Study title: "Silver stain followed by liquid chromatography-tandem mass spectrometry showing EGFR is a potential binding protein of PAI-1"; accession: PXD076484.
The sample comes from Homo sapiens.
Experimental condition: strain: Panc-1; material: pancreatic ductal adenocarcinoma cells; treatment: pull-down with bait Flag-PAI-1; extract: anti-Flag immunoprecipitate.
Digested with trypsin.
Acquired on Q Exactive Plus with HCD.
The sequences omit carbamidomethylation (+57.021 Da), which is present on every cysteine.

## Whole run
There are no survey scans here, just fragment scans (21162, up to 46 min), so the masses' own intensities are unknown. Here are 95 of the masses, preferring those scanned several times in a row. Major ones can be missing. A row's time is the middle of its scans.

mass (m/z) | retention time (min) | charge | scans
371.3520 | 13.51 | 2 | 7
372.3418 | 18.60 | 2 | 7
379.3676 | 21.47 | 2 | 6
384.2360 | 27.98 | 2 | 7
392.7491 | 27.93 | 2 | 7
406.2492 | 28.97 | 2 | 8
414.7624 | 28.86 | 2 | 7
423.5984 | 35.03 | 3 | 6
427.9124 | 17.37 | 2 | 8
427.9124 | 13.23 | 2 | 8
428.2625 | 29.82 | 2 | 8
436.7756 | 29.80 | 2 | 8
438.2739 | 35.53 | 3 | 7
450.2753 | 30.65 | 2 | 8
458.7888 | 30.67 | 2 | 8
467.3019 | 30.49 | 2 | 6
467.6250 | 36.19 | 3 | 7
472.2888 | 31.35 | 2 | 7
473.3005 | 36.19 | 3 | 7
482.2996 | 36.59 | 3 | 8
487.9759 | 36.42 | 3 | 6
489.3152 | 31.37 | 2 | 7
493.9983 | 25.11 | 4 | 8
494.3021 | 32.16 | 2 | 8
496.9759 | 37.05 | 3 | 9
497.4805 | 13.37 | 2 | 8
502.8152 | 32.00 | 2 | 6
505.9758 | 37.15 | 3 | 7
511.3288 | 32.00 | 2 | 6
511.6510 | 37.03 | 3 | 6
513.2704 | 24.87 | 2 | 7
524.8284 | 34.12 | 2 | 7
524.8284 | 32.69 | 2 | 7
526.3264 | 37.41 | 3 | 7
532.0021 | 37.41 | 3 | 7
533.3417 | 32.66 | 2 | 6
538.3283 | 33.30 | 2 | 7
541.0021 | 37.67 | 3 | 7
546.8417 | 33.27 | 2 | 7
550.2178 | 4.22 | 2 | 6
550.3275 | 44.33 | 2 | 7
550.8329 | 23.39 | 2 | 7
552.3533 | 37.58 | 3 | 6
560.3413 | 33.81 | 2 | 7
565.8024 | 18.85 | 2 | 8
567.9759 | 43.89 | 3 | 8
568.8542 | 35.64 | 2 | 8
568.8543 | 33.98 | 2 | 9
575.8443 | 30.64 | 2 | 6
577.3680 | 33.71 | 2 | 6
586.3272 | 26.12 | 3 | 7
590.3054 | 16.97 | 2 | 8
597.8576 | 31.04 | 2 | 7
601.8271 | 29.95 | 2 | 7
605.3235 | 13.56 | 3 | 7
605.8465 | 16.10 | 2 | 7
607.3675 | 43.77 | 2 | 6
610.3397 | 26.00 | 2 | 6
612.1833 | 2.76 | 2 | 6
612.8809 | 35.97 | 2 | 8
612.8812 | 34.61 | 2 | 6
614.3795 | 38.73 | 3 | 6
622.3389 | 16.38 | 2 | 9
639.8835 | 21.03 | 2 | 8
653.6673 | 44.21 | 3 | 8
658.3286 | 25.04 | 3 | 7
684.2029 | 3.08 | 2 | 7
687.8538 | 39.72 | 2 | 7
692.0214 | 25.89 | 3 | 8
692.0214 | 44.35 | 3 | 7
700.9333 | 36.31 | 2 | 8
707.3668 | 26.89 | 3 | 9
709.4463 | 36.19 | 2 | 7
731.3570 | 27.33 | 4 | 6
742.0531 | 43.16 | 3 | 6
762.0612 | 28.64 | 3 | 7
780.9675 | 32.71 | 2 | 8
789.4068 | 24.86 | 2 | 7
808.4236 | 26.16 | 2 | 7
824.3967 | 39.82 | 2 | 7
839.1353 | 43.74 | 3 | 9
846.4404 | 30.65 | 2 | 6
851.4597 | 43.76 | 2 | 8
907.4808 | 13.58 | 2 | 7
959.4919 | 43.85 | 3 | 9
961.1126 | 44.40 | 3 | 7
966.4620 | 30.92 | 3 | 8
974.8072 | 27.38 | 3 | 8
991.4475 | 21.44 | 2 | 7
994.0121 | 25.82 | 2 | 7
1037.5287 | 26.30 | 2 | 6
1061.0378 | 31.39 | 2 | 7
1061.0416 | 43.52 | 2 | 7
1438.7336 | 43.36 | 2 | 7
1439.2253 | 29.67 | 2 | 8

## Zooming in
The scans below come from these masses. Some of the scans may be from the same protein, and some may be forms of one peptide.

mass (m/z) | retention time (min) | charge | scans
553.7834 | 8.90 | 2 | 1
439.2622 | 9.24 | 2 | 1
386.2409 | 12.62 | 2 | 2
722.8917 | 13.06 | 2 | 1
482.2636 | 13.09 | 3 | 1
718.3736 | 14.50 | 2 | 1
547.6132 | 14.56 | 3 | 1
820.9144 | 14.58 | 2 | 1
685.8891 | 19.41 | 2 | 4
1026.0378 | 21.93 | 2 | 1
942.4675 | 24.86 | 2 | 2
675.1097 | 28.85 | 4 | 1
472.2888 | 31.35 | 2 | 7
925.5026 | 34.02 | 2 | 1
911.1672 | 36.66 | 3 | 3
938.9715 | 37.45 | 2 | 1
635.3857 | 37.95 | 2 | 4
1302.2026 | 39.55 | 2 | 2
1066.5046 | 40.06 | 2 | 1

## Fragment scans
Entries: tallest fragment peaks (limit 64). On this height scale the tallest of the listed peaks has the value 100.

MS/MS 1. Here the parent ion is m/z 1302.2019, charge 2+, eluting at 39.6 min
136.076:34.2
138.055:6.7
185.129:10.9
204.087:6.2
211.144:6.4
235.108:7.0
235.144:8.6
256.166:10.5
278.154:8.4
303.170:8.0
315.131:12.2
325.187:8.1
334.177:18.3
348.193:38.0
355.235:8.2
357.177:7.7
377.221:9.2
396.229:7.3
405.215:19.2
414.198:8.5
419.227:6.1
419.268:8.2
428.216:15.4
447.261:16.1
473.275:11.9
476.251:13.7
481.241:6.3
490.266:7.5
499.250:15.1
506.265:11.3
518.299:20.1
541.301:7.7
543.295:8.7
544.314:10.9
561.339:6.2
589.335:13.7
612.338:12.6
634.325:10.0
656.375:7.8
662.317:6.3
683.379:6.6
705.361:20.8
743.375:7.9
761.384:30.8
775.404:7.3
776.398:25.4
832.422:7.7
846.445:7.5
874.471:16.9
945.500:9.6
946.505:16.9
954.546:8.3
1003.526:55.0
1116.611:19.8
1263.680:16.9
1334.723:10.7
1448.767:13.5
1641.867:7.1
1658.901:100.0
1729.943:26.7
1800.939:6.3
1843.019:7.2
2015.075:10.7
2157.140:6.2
Assignments: {"y2": 278.154, "y3": 377.221, "y4": 506.265, "y5": 634.325, "y6": 705.361, "y7": 776.398, "y9": 946.505, "y10": 1003.526, "y11": 1116.611, "y12": 1263.680, "y13": 1334.723, "y14": 1448.767, "y16": 1658.901, "y17": 1729.943, "y18": 1843.019, "y20": 2015.075, "y22": 2157.140, "b2": 185.129, "b3": 348.193, "b4": 447.261, "b5": 518.299, "b6": 589.335, "b8": 761.384, "b9": 874.471, "b10": 945.500, "y16-NH3": 1641.867, "b8-H2O": 743.375, "a4": 419.268, "a6": 561.339, "int PI": 211.144, "int AY": 235.108, "int LAA": 256.166, "int AAGD": 315.131, "int PIN": 325.187, "int AYV": 334.177, "int QEV": 357.177, "int AYVA": 405.215, "int AQEV": 428.216, "int PINAF": 543.295, "int PINAFI": 656.375, "immonium Y": 136.076}
Call: LAYVAAGDLAPINAFIGGLAAQEVMK
Probability correct: 99%
Protein: Ubiquitin-like modifier-activating enzyme 1 (UBA1, P22314)

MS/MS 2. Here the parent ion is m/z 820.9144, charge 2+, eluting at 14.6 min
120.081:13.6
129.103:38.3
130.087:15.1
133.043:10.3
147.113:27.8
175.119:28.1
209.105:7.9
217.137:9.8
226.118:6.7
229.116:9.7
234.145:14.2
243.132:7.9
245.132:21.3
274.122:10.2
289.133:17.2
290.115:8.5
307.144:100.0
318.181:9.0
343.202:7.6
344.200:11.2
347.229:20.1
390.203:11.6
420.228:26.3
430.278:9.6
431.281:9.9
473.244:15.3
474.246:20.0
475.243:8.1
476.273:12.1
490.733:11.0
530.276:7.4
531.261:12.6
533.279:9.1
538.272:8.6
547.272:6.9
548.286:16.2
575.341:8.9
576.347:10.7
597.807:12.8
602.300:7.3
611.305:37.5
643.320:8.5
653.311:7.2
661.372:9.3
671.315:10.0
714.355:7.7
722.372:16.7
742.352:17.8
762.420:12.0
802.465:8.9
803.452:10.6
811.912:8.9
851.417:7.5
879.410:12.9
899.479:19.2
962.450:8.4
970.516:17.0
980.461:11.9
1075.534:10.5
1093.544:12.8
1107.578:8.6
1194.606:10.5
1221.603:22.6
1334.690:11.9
Assignments: {"y1": 147.113, "y2": 307.144, "y3": 420.228, "y4": 548.286, "y5": 661.372, "y6": 762.420, "y7": 899.479, "y8": 970.516, "y9": 1107.578, "y10": 1194.606, "y10^2": 597.807, "b3": 318.181, "b6": 671.315, "b7": 742.352, "b8": 879.410, "b9": 980.461, "b9^2": 490.733, "b10": 1093.544, "b10^2": 547.272, "b11": 1221.603, "b11^2": 611.305, "b12": 1334.690, "y1-H2O": 129.103, "y1-NH3": 130.087, "y2-H2O": 289.133, "y2-NH3": 290.115, "y4-H2O": 530.276, "y4-NH3": 531.261, "b6-H2O": 653.311, "b9-H2O": 962.450, "b10-H2O": 1075.534, "b10-H2O^2": 538.272, "b11-H2O^2": 602.300, "a6": 643.320, "a7": 714.355, "a8": 851.417, "precursor-H2O^2": 811.912, "int HA": 209.105, "int LE": 243.132, "int IC": 274.122, "immonium F": 120.081, "immonium C(cam)": 133.043}
Call: FGLESHAHTIQICK
Probability correct: 99%
Protein: ATP-binding cassette sub-family F member 1 (ABCF1, Q8NE71)

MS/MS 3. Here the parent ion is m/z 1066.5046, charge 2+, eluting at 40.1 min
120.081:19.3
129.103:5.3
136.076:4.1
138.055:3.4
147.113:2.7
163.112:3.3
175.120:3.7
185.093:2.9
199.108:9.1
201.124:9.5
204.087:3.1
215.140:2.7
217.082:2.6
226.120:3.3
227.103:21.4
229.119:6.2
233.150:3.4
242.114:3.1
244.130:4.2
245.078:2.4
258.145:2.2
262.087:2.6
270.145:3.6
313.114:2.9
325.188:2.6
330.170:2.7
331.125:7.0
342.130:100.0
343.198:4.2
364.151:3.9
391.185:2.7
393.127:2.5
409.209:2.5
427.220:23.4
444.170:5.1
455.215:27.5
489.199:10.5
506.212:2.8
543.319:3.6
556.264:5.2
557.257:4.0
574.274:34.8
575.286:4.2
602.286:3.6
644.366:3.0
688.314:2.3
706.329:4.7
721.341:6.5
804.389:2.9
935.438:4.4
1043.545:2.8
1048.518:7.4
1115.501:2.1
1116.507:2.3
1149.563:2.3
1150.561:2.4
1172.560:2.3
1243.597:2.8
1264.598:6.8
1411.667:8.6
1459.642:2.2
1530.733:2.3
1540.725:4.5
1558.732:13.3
Assignments: {"y2": 233.150, "y5": 574.274, "y6": 721.341, "b2": 244.130, "b3": 343.198, "b5": 543.319, "b6": 644.366, "b7": 804.389, "b8": 935.438, "b9": 1048.518, "b10": 1149.563, "b10^2": 575.286, "b11": 1264.598, "b12": 1411.667, "b12^2": 706.329, "b13": 1558.732, "y2-H2O": 215.140, "y3-H2O": 330.170, "y5-H2O": 556.264, "b2-H2O": 226.120, "b2-NH3": 227.103, "b3-H2O": 325.188, "b13-H2O": 1540.725, "a13": 1530.733, "int PED": 342.130, "int TDF": 364.151, "int TCM": 393.127, "int PEDI": 455.215, "int FPED": 489.199, "int LTCM": 506.212, "immonium F": 120.081, "b10 13C": 1150.561}
Call: DKVSLTCMITDFFPEDIT
Probability correct: 99%

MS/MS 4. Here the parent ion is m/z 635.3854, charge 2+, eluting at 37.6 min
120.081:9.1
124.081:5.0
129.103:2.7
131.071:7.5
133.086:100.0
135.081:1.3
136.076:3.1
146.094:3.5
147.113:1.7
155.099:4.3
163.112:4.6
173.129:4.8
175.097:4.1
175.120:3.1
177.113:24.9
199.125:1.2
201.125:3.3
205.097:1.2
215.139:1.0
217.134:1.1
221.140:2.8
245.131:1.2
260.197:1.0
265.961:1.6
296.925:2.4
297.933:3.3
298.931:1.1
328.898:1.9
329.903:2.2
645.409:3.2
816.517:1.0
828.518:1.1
Assignments: none made
Call: no peptide assigned

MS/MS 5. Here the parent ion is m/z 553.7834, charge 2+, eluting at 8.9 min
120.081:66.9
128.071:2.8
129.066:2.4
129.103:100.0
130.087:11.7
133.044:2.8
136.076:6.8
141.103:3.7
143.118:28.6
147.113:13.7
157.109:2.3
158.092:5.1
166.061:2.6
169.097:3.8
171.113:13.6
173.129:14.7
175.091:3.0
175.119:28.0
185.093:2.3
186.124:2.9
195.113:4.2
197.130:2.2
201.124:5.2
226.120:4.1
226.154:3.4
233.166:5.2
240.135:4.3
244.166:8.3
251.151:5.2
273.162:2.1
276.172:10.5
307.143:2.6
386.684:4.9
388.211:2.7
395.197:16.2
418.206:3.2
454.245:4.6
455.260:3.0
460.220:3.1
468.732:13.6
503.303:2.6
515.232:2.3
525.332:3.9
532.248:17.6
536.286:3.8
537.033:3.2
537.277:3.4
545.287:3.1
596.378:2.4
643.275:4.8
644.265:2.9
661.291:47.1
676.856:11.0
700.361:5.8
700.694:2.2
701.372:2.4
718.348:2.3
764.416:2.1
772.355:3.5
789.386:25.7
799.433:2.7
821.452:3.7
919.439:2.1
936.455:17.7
Assignments: {"y1": 175.119, "y3": 418.206, "y4": 532.248, "y5": 661.291, "y6": 789.386, "y6^2": 395.197, "y7": 936.455, "y7^2": 468.732, "b2": 171.113, "y1-H2O": 157.109, "y1-NH3": 158.092, "y5-H2O": 643.275, "y5-NH3": 644.265, "y6-NH3": 772.355, "y6-NH3^2": 386.684, "y7-NH3^2": 460.220, "a2": 143.118, "int FK": 276.172, "immonium F": 120.081}
Call: GLFKENNER
Probability correct: 99%
Protein: Integrin alpha-2 (ITGA2, P17301)

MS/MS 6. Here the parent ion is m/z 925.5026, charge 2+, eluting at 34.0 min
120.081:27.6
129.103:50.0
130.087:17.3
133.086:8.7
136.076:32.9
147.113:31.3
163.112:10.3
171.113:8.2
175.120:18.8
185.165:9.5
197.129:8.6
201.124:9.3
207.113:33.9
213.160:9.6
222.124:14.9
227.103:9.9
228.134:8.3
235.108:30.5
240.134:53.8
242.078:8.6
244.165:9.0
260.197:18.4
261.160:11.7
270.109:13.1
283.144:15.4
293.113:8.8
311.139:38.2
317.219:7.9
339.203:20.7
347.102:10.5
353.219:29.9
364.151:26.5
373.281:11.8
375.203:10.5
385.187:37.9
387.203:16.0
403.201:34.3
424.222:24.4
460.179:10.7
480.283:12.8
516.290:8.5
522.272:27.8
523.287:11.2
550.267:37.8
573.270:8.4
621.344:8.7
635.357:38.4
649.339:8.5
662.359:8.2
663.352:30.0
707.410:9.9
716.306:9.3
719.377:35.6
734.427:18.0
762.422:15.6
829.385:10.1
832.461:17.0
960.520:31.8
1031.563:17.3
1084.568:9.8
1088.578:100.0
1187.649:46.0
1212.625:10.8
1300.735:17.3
Assignments: {"y1": 147.113, "y2": 260.197, "y3": 373.281, "y5": 662.359, "y6": 719.377, "y7": 832.461, "y9": 960.520, "y10": 1031.563, "y11": 1088.578, "y12": 1187.649, "y13": 1300.735, "b2": 240.134, "b3": 403.201, "b4": 550.267, "b5": 663.352, "b6": 762.422, "y1-H2O": 129.103, "y1-NH3": 130.087, "b2-H2O": 222.124, "b3-H2O": 385.187, "a3": 375.203, "a4": 522.272, "a5": 635.357, "a6": 734.427, "int IG": 171.113, "int LV-CO": 185.165, "int LV": 213.160, "int VGA": 228.134, "int FL": 261.160, "int YF-CO": 283.144, "int YF": 311.139, "int GCE": 347.102, "int YFL": 424.222, "immonium F": 120.081, "immonium Y": 136.076}
Call: (pyro)-QKYFLVGAGAIGCELLK
Probability correct: 99%
Protein: Ubiquitin-like modifier-activating enzyme 1 (UBA1, P22314)
Likely also present: SFEYIQDYVNIYGLK, charge 2, m/z 926.46; its peaks: b2 235.108, y3 317.219, b3 364.151, y4 480.283, y6 707.410, y9 1084.568, y10 1212.625

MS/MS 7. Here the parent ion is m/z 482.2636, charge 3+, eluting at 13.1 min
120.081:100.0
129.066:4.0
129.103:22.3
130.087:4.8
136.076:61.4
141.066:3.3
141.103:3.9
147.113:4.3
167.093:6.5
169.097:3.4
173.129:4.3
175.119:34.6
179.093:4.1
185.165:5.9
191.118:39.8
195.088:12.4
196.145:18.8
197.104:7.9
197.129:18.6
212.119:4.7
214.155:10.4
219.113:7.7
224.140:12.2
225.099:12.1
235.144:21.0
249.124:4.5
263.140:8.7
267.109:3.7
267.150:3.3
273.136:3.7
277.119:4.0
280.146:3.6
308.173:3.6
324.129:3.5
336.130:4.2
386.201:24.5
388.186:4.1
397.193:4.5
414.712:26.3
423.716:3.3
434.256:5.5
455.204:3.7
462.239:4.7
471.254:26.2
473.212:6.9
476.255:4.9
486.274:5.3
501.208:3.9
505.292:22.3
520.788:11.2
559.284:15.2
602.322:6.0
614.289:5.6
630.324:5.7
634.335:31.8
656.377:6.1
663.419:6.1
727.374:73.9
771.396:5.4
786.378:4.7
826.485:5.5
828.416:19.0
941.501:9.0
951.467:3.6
Assignments: {"y1": 175.119, "y3": 434.256, "y4": 505.292, "y5": 634.335, "y6": 771.396, "y6^2": 386.201, "y7": 828.416, "y7^2": 414.712, "y8": 941.501, "y8^2": 471.254, "y9^2": 520.788, "y10^2": 602.322, "b2-H2O": 224.140, "b3-NH3": 388.186, "b4-H2O": 486.274, "b6-H2O": 656.377, "b8-NH3^2": 462.239, "a2": 214.155, "precursor-H2O^3": 476.255, "int GH-CO": 167.093, "int GH": 195.088, "int YV-CO": 235.144, "int YV": 263.140, "int HE": 267.109, "int LGH": 308.173, "int GHE": 324.129, "immonium Y": 136.076}
Call: QLYVLGHEAMKR
Probability correct: 99%
Protein: Ubiquitin-like modifier-activating enzyme 1 (UBA1, P22314)

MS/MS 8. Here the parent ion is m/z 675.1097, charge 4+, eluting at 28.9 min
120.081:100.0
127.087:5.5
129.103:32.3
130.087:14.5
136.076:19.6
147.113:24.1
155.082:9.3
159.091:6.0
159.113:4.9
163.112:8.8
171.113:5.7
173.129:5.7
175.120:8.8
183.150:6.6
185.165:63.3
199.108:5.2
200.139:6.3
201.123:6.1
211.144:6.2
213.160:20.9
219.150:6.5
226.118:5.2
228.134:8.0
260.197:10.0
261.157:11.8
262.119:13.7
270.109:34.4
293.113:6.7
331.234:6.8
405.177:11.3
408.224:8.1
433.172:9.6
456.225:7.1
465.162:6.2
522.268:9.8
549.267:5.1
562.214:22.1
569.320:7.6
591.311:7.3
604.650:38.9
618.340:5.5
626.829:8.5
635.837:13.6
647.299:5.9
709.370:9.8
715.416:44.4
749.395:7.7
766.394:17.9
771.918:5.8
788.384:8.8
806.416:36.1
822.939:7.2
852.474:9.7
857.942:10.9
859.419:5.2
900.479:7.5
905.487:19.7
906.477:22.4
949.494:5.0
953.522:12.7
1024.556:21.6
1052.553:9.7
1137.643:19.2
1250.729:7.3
Assignments: none made
Call: no confident match
Some peaks fit a peptide that may have been co-isolated: VLPGDYEILATHPTWALK, charge 3, m/z 675.37; its peaks: y1 147.113, b2 213.160, y2 260.197, y3 331.234, y6 715.416, y7 852.474, y8 953.522, y9 1024.556, y10 1137.643, y11 1250.729

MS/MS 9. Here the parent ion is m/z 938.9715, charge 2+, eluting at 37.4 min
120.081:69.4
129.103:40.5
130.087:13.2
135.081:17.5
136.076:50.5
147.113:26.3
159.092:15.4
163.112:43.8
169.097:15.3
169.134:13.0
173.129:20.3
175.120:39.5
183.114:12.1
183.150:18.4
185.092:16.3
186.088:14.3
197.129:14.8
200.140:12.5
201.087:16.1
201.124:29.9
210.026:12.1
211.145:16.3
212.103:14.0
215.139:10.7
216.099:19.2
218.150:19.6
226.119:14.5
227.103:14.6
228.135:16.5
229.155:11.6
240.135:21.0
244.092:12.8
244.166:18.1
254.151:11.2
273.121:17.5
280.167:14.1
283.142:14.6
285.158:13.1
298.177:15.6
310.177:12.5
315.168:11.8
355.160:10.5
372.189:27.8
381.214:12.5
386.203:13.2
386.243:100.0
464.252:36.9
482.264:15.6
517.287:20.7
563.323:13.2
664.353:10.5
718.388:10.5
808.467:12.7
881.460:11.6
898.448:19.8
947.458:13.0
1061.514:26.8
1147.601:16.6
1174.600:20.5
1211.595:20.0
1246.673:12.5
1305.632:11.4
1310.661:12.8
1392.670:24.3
Assignments: {"y1": 147.113, "y2": 218.150, "y4": 386.243, "y5": 517.287, "y6": 664.353, "y8": 898.448, "y9": 1061.514, "y10": 1174.600, "y11": 1305.632, "y12": 1392.670, "b2": 201.124, "b4": 386.203, "y1-H2O": 129.103, "y1-NH3": 130.087, "y2-H2O": 200.140, "b2-H2O": 183.114, "a2": 173.129, "int PAA": 240.135, "int SQG": 273.121, "int QGV": 285.158, "int SQGV": 372.189, "immonium F": 120.081, "immonium Y": 136.076}
Call: LSQGVSMLYSFFMPAAK
Probability correct: 99%
Protein: Ubiquitin-like modifier-activating enzyme 1 (UBA1, P22314)

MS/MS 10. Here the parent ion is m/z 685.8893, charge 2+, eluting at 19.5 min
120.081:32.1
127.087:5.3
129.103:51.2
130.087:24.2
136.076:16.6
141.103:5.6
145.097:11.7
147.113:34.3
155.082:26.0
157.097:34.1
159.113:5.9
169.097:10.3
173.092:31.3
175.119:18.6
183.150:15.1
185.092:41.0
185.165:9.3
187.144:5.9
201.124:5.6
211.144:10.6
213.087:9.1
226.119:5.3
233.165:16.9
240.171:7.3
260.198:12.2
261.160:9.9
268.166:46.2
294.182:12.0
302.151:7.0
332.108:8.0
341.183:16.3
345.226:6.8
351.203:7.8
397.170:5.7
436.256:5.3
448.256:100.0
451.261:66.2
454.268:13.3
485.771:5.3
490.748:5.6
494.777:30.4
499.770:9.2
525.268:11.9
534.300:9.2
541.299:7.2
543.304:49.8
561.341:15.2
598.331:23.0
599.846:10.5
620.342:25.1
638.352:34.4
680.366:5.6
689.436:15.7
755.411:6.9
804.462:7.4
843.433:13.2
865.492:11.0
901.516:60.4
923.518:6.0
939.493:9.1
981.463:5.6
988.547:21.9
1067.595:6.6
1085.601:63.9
Assignments: {"y1": 147.113, "y2": 294.182, "y3": 351.203, "y4": 448.256, "y5": 561.341, "y6": 689.436, "y6^2": 345.226, "y7": 804.462, "y8": 901.516, "y8^2": 451.261, "y9": 988.547, "y9^2": 494.777, "y10": 1085.601, "y10^2": 543.304, "y11^2": 599.846, "b2": 173.092, "b9": 923.518, "y1-H2O": 129.103, "y1-NH3": 130.087, "y9-H2O^2": 485.771, "y10-H2O": 1067.595, "y10-H2O^2": 534.300, "b2-H2O": 155.082, "b3-H2O": 268.166, "a2": 145.097, "int PS-CO": 157.097, "int LP-CO": 183.150, "int PS": 185.092, "int LP": 211.144, "int PD": 213.087, "int PGF": 302.151, "int PDK": 341.183, "int PSPD": 397.170, "int PDKL": 454.268, "int PSPDK": 525.268, "int PSPDKL": 638.352, "immonium F": 120.081}
Call: ATLPSPDKLPGFK
Probability correct: 99%
Protein: Ubiquitin-like modifier-activating enzyme 1 (UBA1, P22314)

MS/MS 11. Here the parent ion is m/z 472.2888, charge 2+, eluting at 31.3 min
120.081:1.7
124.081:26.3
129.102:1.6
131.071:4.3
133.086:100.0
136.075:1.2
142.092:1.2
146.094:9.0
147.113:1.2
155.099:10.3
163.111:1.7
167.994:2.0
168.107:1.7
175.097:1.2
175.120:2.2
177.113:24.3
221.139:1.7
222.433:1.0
Assignments: none made
Call: no peptide assigned

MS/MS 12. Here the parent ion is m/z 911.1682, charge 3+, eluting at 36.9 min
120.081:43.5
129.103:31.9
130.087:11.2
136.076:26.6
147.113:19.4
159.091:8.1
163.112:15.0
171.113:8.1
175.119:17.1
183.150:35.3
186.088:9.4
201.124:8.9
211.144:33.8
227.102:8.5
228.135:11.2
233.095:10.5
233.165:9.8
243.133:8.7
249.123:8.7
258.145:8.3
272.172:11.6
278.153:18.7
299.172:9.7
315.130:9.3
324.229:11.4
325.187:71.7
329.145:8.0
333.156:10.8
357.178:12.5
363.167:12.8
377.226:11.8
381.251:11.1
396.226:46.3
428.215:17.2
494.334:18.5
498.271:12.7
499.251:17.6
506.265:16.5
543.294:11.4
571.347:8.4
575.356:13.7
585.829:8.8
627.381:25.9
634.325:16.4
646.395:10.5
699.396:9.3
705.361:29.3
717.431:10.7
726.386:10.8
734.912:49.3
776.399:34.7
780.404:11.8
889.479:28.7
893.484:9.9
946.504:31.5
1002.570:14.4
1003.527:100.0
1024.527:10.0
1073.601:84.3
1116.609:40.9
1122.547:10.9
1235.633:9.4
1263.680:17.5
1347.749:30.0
Relative to scan 1, the neutral mass is about 128.09 Da heavier. The peaks in common include scan 1's y4, y5, y6, y7, y9, y10, y11 and y12. Moved by the same mass: scan 1's b4 to 575.356 (b5 here), b5 to 646.395 (b6 here), b6 to 717.431 (b7 here), b8 to 889.479 (b9 here), b9 to 1002.570 (b10 here).
Assignments: {"y1": 147.113, "y2": 278.153, "y3": 377.226, "y4": 506.265, "y5": 634.325, "y6": 705.361, "y7": 776.399, "y9": 946.504, "y10": 1003.527, "y11": 1116.609, "y12": 1263.680, "b5": 575.356, "b6": 646.395, "b7": 717.431, "b9": 889.479, "b10": 1002.570, "b11": 1073.601, "b12^2": 585.829, "b14^2": 699.396, "b15^2": 734.912, "y1-H2O": 129.103, "y1-NH3": 130.087, "int VA": 171.113, "int PI-CO": 183.150, "int NA": 186.088, "int PI": 211.144, "int IN": 228.135, "int INA": 299.172, "int AAGD": 315.130, "int PIN": 325.187, "int AQE": 329.145, "int NAF": 333.156, "int QEV": 357.178, "int APIN": 396.226, "int AQEV": 428.215, "int PINAF": 543.294, "immonium F": 120.081, "immonium Y": 136.076}
Call: KLAYVAAGDLAPINAFIGGLAAQEVMK
Probability correct: 99%
Protein: Ubiquitin-like modifier-activating enzyme 1 (UBA1, P22314)
Likely also present: TFNLPLLMLGGGGYTIR, charge 2, m/z 912.00; its peaks: y1 175.119, b2 249.123, b3 363.167, y8 780.404, y9 893.484, y10 1024.527, y13 1347.749

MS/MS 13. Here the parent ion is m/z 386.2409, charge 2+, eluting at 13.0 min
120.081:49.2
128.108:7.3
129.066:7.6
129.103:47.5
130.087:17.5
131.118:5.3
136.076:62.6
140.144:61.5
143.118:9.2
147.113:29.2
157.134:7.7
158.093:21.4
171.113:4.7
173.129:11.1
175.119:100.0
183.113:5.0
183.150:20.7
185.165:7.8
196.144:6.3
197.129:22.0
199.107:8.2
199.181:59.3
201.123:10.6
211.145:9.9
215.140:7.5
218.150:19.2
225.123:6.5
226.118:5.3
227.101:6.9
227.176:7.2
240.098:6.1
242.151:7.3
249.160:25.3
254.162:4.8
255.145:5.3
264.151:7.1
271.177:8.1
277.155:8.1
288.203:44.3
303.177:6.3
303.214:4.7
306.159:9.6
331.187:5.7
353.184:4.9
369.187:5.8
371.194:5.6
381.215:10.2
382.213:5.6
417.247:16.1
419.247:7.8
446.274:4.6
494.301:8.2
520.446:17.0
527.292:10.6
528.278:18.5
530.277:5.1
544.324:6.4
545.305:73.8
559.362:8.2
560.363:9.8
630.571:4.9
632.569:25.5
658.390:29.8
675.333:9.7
Assignments: {"y1": 175.119, "y2": 288.203, "y5": 545.305, "y6": 658.390, "b2": 227.176, "y1-NH3": 158.093, "y2-NH3": 271.177, "y5-H2O": 527.292, "y5-NH3": 528.278, "y5-H2O^2": 264.151, "a2": 199.181, "int IDAA": 371.194}
Call: IIDAALR
Probability correct: 60%
Also possible: something unlisted [40%]

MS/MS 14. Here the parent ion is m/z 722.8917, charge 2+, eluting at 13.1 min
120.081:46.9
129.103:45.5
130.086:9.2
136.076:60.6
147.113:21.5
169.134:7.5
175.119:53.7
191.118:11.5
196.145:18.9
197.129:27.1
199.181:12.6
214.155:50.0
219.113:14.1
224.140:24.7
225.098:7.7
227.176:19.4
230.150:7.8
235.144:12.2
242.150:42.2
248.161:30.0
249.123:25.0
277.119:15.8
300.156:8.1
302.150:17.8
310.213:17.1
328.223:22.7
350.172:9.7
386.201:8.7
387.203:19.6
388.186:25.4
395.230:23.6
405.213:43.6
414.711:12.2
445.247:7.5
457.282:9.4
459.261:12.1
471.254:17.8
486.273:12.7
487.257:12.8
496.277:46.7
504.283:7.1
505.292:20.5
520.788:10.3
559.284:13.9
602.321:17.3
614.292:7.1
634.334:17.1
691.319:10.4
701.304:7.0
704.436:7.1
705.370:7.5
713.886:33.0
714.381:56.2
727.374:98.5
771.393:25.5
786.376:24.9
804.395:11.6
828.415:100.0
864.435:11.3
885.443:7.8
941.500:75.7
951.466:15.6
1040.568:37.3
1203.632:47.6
Same neutral mass as scan 7, in a different charge state and at about the same time. Recurring here: that scan's y6, y6^2, y7, y7^2, y8, y8^2, y9^2 and y10^2.
Assignments: {"y1": 175.119, "y4": 505.292, "y5": 634.334, "y6": 771.393, "y6^2": 386.201, "y7": 828.415, "y7^2": 414.711, "y8": 941.500, "y8^2": 471.254, "y9": 1040.568, "y9^2": 520.788, "y10": 1203.632, "y10^2": 602.321, "b2": 242.150, "b3": 405.213, "b4": 504.283, "b2-H2O": 224.140, "b3-H2O": 387.203, "b3-NH3": 388.186, "b4-H2O": 486.273, "b4-NH3": 487.257, "a2": 214.155, "precursor-H2O^2": 713.886, "precursor-NH3^2": 714.381, "immonium Y": 136.076}
Call: QLYVLGHEAMKR
Probability correct: 99%
Protein: Ubiquitin-like modifier-activating enzyme 1 (UBA1, P22314)

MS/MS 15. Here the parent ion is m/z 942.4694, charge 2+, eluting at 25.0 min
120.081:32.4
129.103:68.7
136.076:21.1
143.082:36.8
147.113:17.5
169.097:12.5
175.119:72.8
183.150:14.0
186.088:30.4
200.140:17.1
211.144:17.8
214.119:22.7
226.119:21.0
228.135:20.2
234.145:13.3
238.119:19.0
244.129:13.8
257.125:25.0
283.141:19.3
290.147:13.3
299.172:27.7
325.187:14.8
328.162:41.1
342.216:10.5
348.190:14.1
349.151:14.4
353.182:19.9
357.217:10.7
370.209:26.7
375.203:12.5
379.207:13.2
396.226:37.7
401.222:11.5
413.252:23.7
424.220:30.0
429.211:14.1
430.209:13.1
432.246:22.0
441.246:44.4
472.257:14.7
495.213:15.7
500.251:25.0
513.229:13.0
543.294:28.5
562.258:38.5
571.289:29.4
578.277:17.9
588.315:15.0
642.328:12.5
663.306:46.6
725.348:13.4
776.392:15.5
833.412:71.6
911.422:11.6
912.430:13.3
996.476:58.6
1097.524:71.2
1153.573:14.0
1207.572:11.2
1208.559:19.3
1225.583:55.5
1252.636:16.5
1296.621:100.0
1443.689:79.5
Assignments: {"y1": 175.119, "y2": 290.147, "y5": 562.258, "y6": 663.306, "y7": 776.392, "y8": 833.412, "y9": 996.476, "y10": 1097.524, "y11": 1225.583, "y12": 1296.621, "y13": 1443.689, "b2": 143.082, "b3": 214.119, "b4": 328.162, "b5": 441.246, "b6": 588.315, "y11-H2O": 1207.572, "y11-NH3": 1208.559, "b5-NH3": 424.220, "b6-NH3": 571.289, "b7-NH3": 642.328, "a5": 413.252, "int AN": 186.088, "int NL-CO": 200.140, "int NL": 228.135, "int AAN": 257.125, "int ANL": 299.172, "int AANL": 370.209, "int NLF": 375.203, "immonium F": 120.081, "immonium Y": 136.076}
Call: AAANLFAQTYGLTGSQDR
Probability correct: 99%
Protein: Ubiquitin-like modifier-activating enzyme 1 (UBA1, P22314)

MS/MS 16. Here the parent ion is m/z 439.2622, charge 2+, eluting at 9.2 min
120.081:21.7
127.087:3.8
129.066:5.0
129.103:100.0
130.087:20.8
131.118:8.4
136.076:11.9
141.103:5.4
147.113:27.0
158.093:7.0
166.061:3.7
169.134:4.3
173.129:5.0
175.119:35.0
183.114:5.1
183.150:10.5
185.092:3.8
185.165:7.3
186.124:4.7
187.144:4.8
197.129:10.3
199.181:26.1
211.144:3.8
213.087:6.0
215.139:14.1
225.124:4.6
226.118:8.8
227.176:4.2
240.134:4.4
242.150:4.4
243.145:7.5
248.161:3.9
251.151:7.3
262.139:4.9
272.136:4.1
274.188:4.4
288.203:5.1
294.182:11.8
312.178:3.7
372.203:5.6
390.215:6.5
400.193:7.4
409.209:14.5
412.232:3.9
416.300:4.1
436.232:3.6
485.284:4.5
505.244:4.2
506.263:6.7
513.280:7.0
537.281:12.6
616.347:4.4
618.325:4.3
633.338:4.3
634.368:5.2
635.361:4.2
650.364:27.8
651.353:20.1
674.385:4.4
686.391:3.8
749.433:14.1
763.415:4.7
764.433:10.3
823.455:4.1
Assignments: {"y1": 147.113, "y2": 262.139, "y3": 409.209, "y5": 651.353, "y6": 764.433, "b2": 227.176, "y1-H2O": 129.103, "y1-NH3": 130.087, "y5-H2O": 633.338, "a2": 199.181, "int NKF": 390.215, "int NKFD": 505.244, "immonium F": 120.081}
Call: LLNKFDK
Probability correct: 80%
Also possible: KFINDIK [15%]

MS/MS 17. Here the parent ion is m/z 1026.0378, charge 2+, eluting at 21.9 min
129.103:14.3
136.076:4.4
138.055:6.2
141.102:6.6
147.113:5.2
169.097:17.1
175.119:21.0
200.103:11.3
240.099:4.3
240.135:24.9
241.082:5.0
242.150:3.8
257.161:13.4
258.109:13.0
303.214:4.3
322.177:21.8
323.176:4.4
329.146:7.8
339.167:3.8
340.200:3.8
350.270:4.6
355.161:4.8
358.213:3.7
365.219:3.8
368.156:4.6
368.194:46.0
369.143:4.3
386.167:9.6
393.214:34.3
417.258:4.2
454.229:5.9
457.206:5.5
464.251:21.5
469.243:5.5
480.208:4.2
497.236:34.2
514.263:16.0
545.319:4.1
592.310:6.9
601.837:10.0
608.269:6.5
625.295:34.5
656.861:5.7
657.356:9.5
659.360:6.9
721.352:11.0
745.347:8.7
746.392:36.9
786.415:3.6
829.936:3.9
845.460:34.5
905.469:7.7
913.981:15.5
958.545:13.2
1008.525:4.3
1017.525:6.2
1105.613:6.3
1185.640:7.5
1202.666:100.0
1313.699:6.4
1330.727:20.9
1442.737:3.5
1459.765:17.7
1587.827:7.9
Assignments: {"y1": 175.119, "y2": 303.214, "y3": 417.258, "y4": 545.319, "y5": 659.360, "y6": 746.392, "y7": 845.460, "y8": 958.545, "y9": 1105.613, "y10": 1202.666, "y10^2": 601.837, "y11": 1330.727, "y12": 1459.765, "y13": 1587.827, "y14^2": 829.936, "y16^2": 913.981, "b3": 322.177, "b4": 393.214, "b5": 464.251, "b6": 592.310, "b7": 721.352, "y10-NH3": 1185.640, "y11-NH3": 1313.699, "y11-H2O^2": 656.861, "y11-NH3^2": 657.356, "y12-NH3": 1442.737, "y16-NH3^2": 905.469, "a4": 365.219, "precursor-NH3^2": 1017.525, "int PA-CO": 141.102, "int PA": 169.097, "int AQ": 200.103, "int QE-H2O": 240.099, "int PAA": 240.135, "int QE": 258.109, "int AQE": 329.146, "int EQP": 355.161, "int PFI": 358.213, "int QEQ-H2O": 368.156, "int PAAQ": 368.194, "int QEQ": 386.167, "int AQEQ": 457.206, "int PAAQE": 497.236, "int PAAQEQ": 625.295}
Call: (pyro)-QIPAAQEQPFIVSNQNKR
Probability correct: 99%
Protein: Integrin alpha-2 (ITGA2, P17301)

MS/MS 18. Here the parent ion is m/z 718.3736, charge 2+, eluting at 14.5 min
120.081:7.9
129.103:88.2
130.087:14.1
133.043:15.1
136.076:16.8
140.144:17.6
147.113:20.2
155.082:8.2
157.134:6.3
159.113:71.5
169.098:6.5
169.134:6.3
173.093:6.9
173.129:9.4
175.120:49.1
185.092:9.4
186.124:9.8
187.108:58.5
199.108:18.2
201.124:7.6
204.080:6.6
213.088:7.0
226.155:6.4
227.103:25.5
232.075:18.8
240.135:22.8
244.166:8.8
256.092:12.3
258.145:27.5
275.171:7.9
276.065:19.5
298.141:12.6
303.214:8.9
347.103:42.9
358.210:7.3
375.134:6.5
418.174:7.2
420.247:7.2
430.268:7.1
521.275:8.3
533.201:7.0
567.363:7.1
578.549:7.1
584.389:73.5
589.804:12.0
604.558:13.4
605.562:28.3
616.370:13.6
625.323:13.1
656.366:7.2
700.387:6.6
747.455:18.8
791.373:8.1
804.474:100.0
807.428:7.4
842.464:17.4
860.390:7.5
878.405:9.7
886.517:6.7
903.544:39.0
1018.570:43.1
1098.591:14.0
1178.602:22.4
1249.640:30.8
Assignments: {"y1": 175.120, "y2": 303.214, "y5": 584.389, "y6": 747.455, "y7": 804.474, "y8": 903.544, "y9": 1018.570, "y10": 1178.602, "y10^2": 589.804, "y11": 1249.640, "y11^2": 625.323, "b2": 187.108, "b3": 258.145, "b4": 418.174, "b5": 533.201, "y5-NH3": 567.363, "y8-NH3": 886.517, "b2-H2O": 169.098, "b3-H2O": 240.135, "a2": 159.113, "int AC-CO": 204.080, "int AC": 232.075, "int CD": 276.065, "int ACD": 347.103, "int CDV": 375.134, "immonium C(cam)": 133.043, "immonium Y": 136.076}
Call: SVACDVGYPALKR
Probability correct: 99%
Protein: Integrin alpha-2 (ITGA2, P17301)

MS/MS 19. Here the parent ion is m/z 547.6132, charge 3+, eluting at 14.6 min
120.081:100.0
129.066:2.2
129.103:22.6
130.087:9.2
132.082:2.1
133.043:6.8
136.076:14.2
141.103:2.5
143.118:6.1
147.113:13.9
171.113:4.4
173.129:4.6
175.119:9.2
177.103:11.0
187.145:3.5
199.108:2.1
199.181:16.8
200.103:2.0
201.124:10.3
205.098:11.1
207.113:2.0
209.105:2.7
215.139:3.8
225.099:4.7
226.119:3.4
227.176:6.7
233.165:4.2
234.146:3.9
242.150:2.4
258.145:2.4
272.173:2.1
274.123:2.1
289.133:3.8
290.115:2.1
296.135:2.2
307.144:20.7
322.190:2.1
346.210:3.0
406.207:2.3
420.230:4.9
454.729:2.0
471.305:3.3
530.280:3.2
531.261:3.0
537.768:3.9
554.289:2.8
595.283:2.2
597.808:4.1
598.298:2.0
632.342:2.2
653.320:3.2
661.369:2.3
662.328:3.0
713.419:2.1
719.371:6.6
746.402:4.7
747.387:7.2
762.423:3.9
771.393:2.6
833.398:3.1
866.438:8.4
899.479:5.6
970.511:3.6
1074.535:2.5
The same neutral mass as scan 2, at another charge and at about the same time. The peaks in common include scan 2's y1, y2, y3, y5, y6, y7, y8 and y10^2.
Assignments: {"y1": 147.113, "y2": 307.144, "y3": 420.230, "y5": 661.369, "y6": 762.423, "y7": 899.479, "y8": 970.511, "y9^2": 554.289, "y10^2": 597.808, "y11^2": 662.328, "y13^2": 747.387, "b2": 205.098, "y1-H2O": 129.103, "y1-NH3": 130.087, "y2-H2O": 289.133, "y2-NH3": 290.115, "y4-H2O": 530.280, "y4-NH3": 531.261, "y11-H2O^2": 653.320, "a2": 177.103, "int GL-CO": 143.118, "int GL": 171.113, "int TI-CO": 187.145, "int HA": 209.105, "int TI": 215.139, "int SH": 225.099, "int IQ": 242.150, "int IC": 274.123, "int SHA": 296.135, "immonium F": 120.081, "immonium C(cam)": 133.043}
Call: FGLESHAHTIQICK
Probability correct: 99%
Protein: ATP-binding cassette sub-family F member 1 (ABCF1, Q8NE71)

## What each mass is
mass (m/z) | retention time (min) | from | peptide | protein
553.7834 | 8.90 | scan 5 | GLFKENNER | ITGA2
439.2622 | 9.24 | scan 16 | LLNKFDK (uncertain) | -
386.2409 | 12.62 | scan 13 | IIDAALR (uncertain) | -
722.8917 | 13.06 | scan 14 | QLYVLGHEAMKR | UBA1
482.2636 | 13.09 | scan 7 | QLYVLGHEAMKR | UBA1
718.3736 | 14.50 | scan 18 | SVACDVGYPALKR | ITGA2
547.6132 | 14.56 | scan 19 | FGLESHAHTIQICK | ABCF1
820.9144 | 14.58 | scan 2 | FGLESHAHTIQICK | ABCF1
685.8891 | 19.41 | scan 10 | ATLPSPDKLPGFK | UBA1
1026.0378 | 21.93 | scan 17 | (pyro)-QIPAAQEQPFIVSNQNKR | ITGA2
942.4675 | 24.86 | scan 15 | AAANLFAQTYGLTGSQDR | UBA1
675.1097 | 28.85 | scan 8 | unknown | -
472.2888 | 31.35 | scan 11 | probably an ethoxylated polymer, in a series 44.026 Da apart in neutral mass | -
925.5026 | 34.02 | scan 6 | (pyro)-QKYFLVGAGAIGCELLK | UBA1
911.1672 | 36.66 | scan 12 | KLAYVAAGDLAPINAFIGGLAAQEVMK | UBA1
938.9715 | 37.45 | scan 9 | LSQGVSMLYSFFMPAAK | UBA1
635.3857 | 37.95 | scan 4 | unknown | -
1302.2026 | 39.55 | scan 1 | LAYVAAGDLAPINAFIGGLAAQEVMK | UBA1
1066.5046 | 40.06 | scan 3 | DKVSLTCMITDFFPEDIT | -

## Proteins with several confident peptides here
- Scans 1, 6, 7, 9, 10, 12, 14 and 15: 7 peptides of Ubiquitin-like modifier-activating enzyme 1 (UBA1, P22314). These scans cover residues 58-69, 385-411, 469-485, 767-784, 831-843 and 990-1006 of its 1058 residues.
- Scans 5, 17 and 18: 3 peptides of Integrin alpha-2 (ITGA2, P17301). These scans cover residues 715-723, 805-822 and 873-885 of its 1181 residues.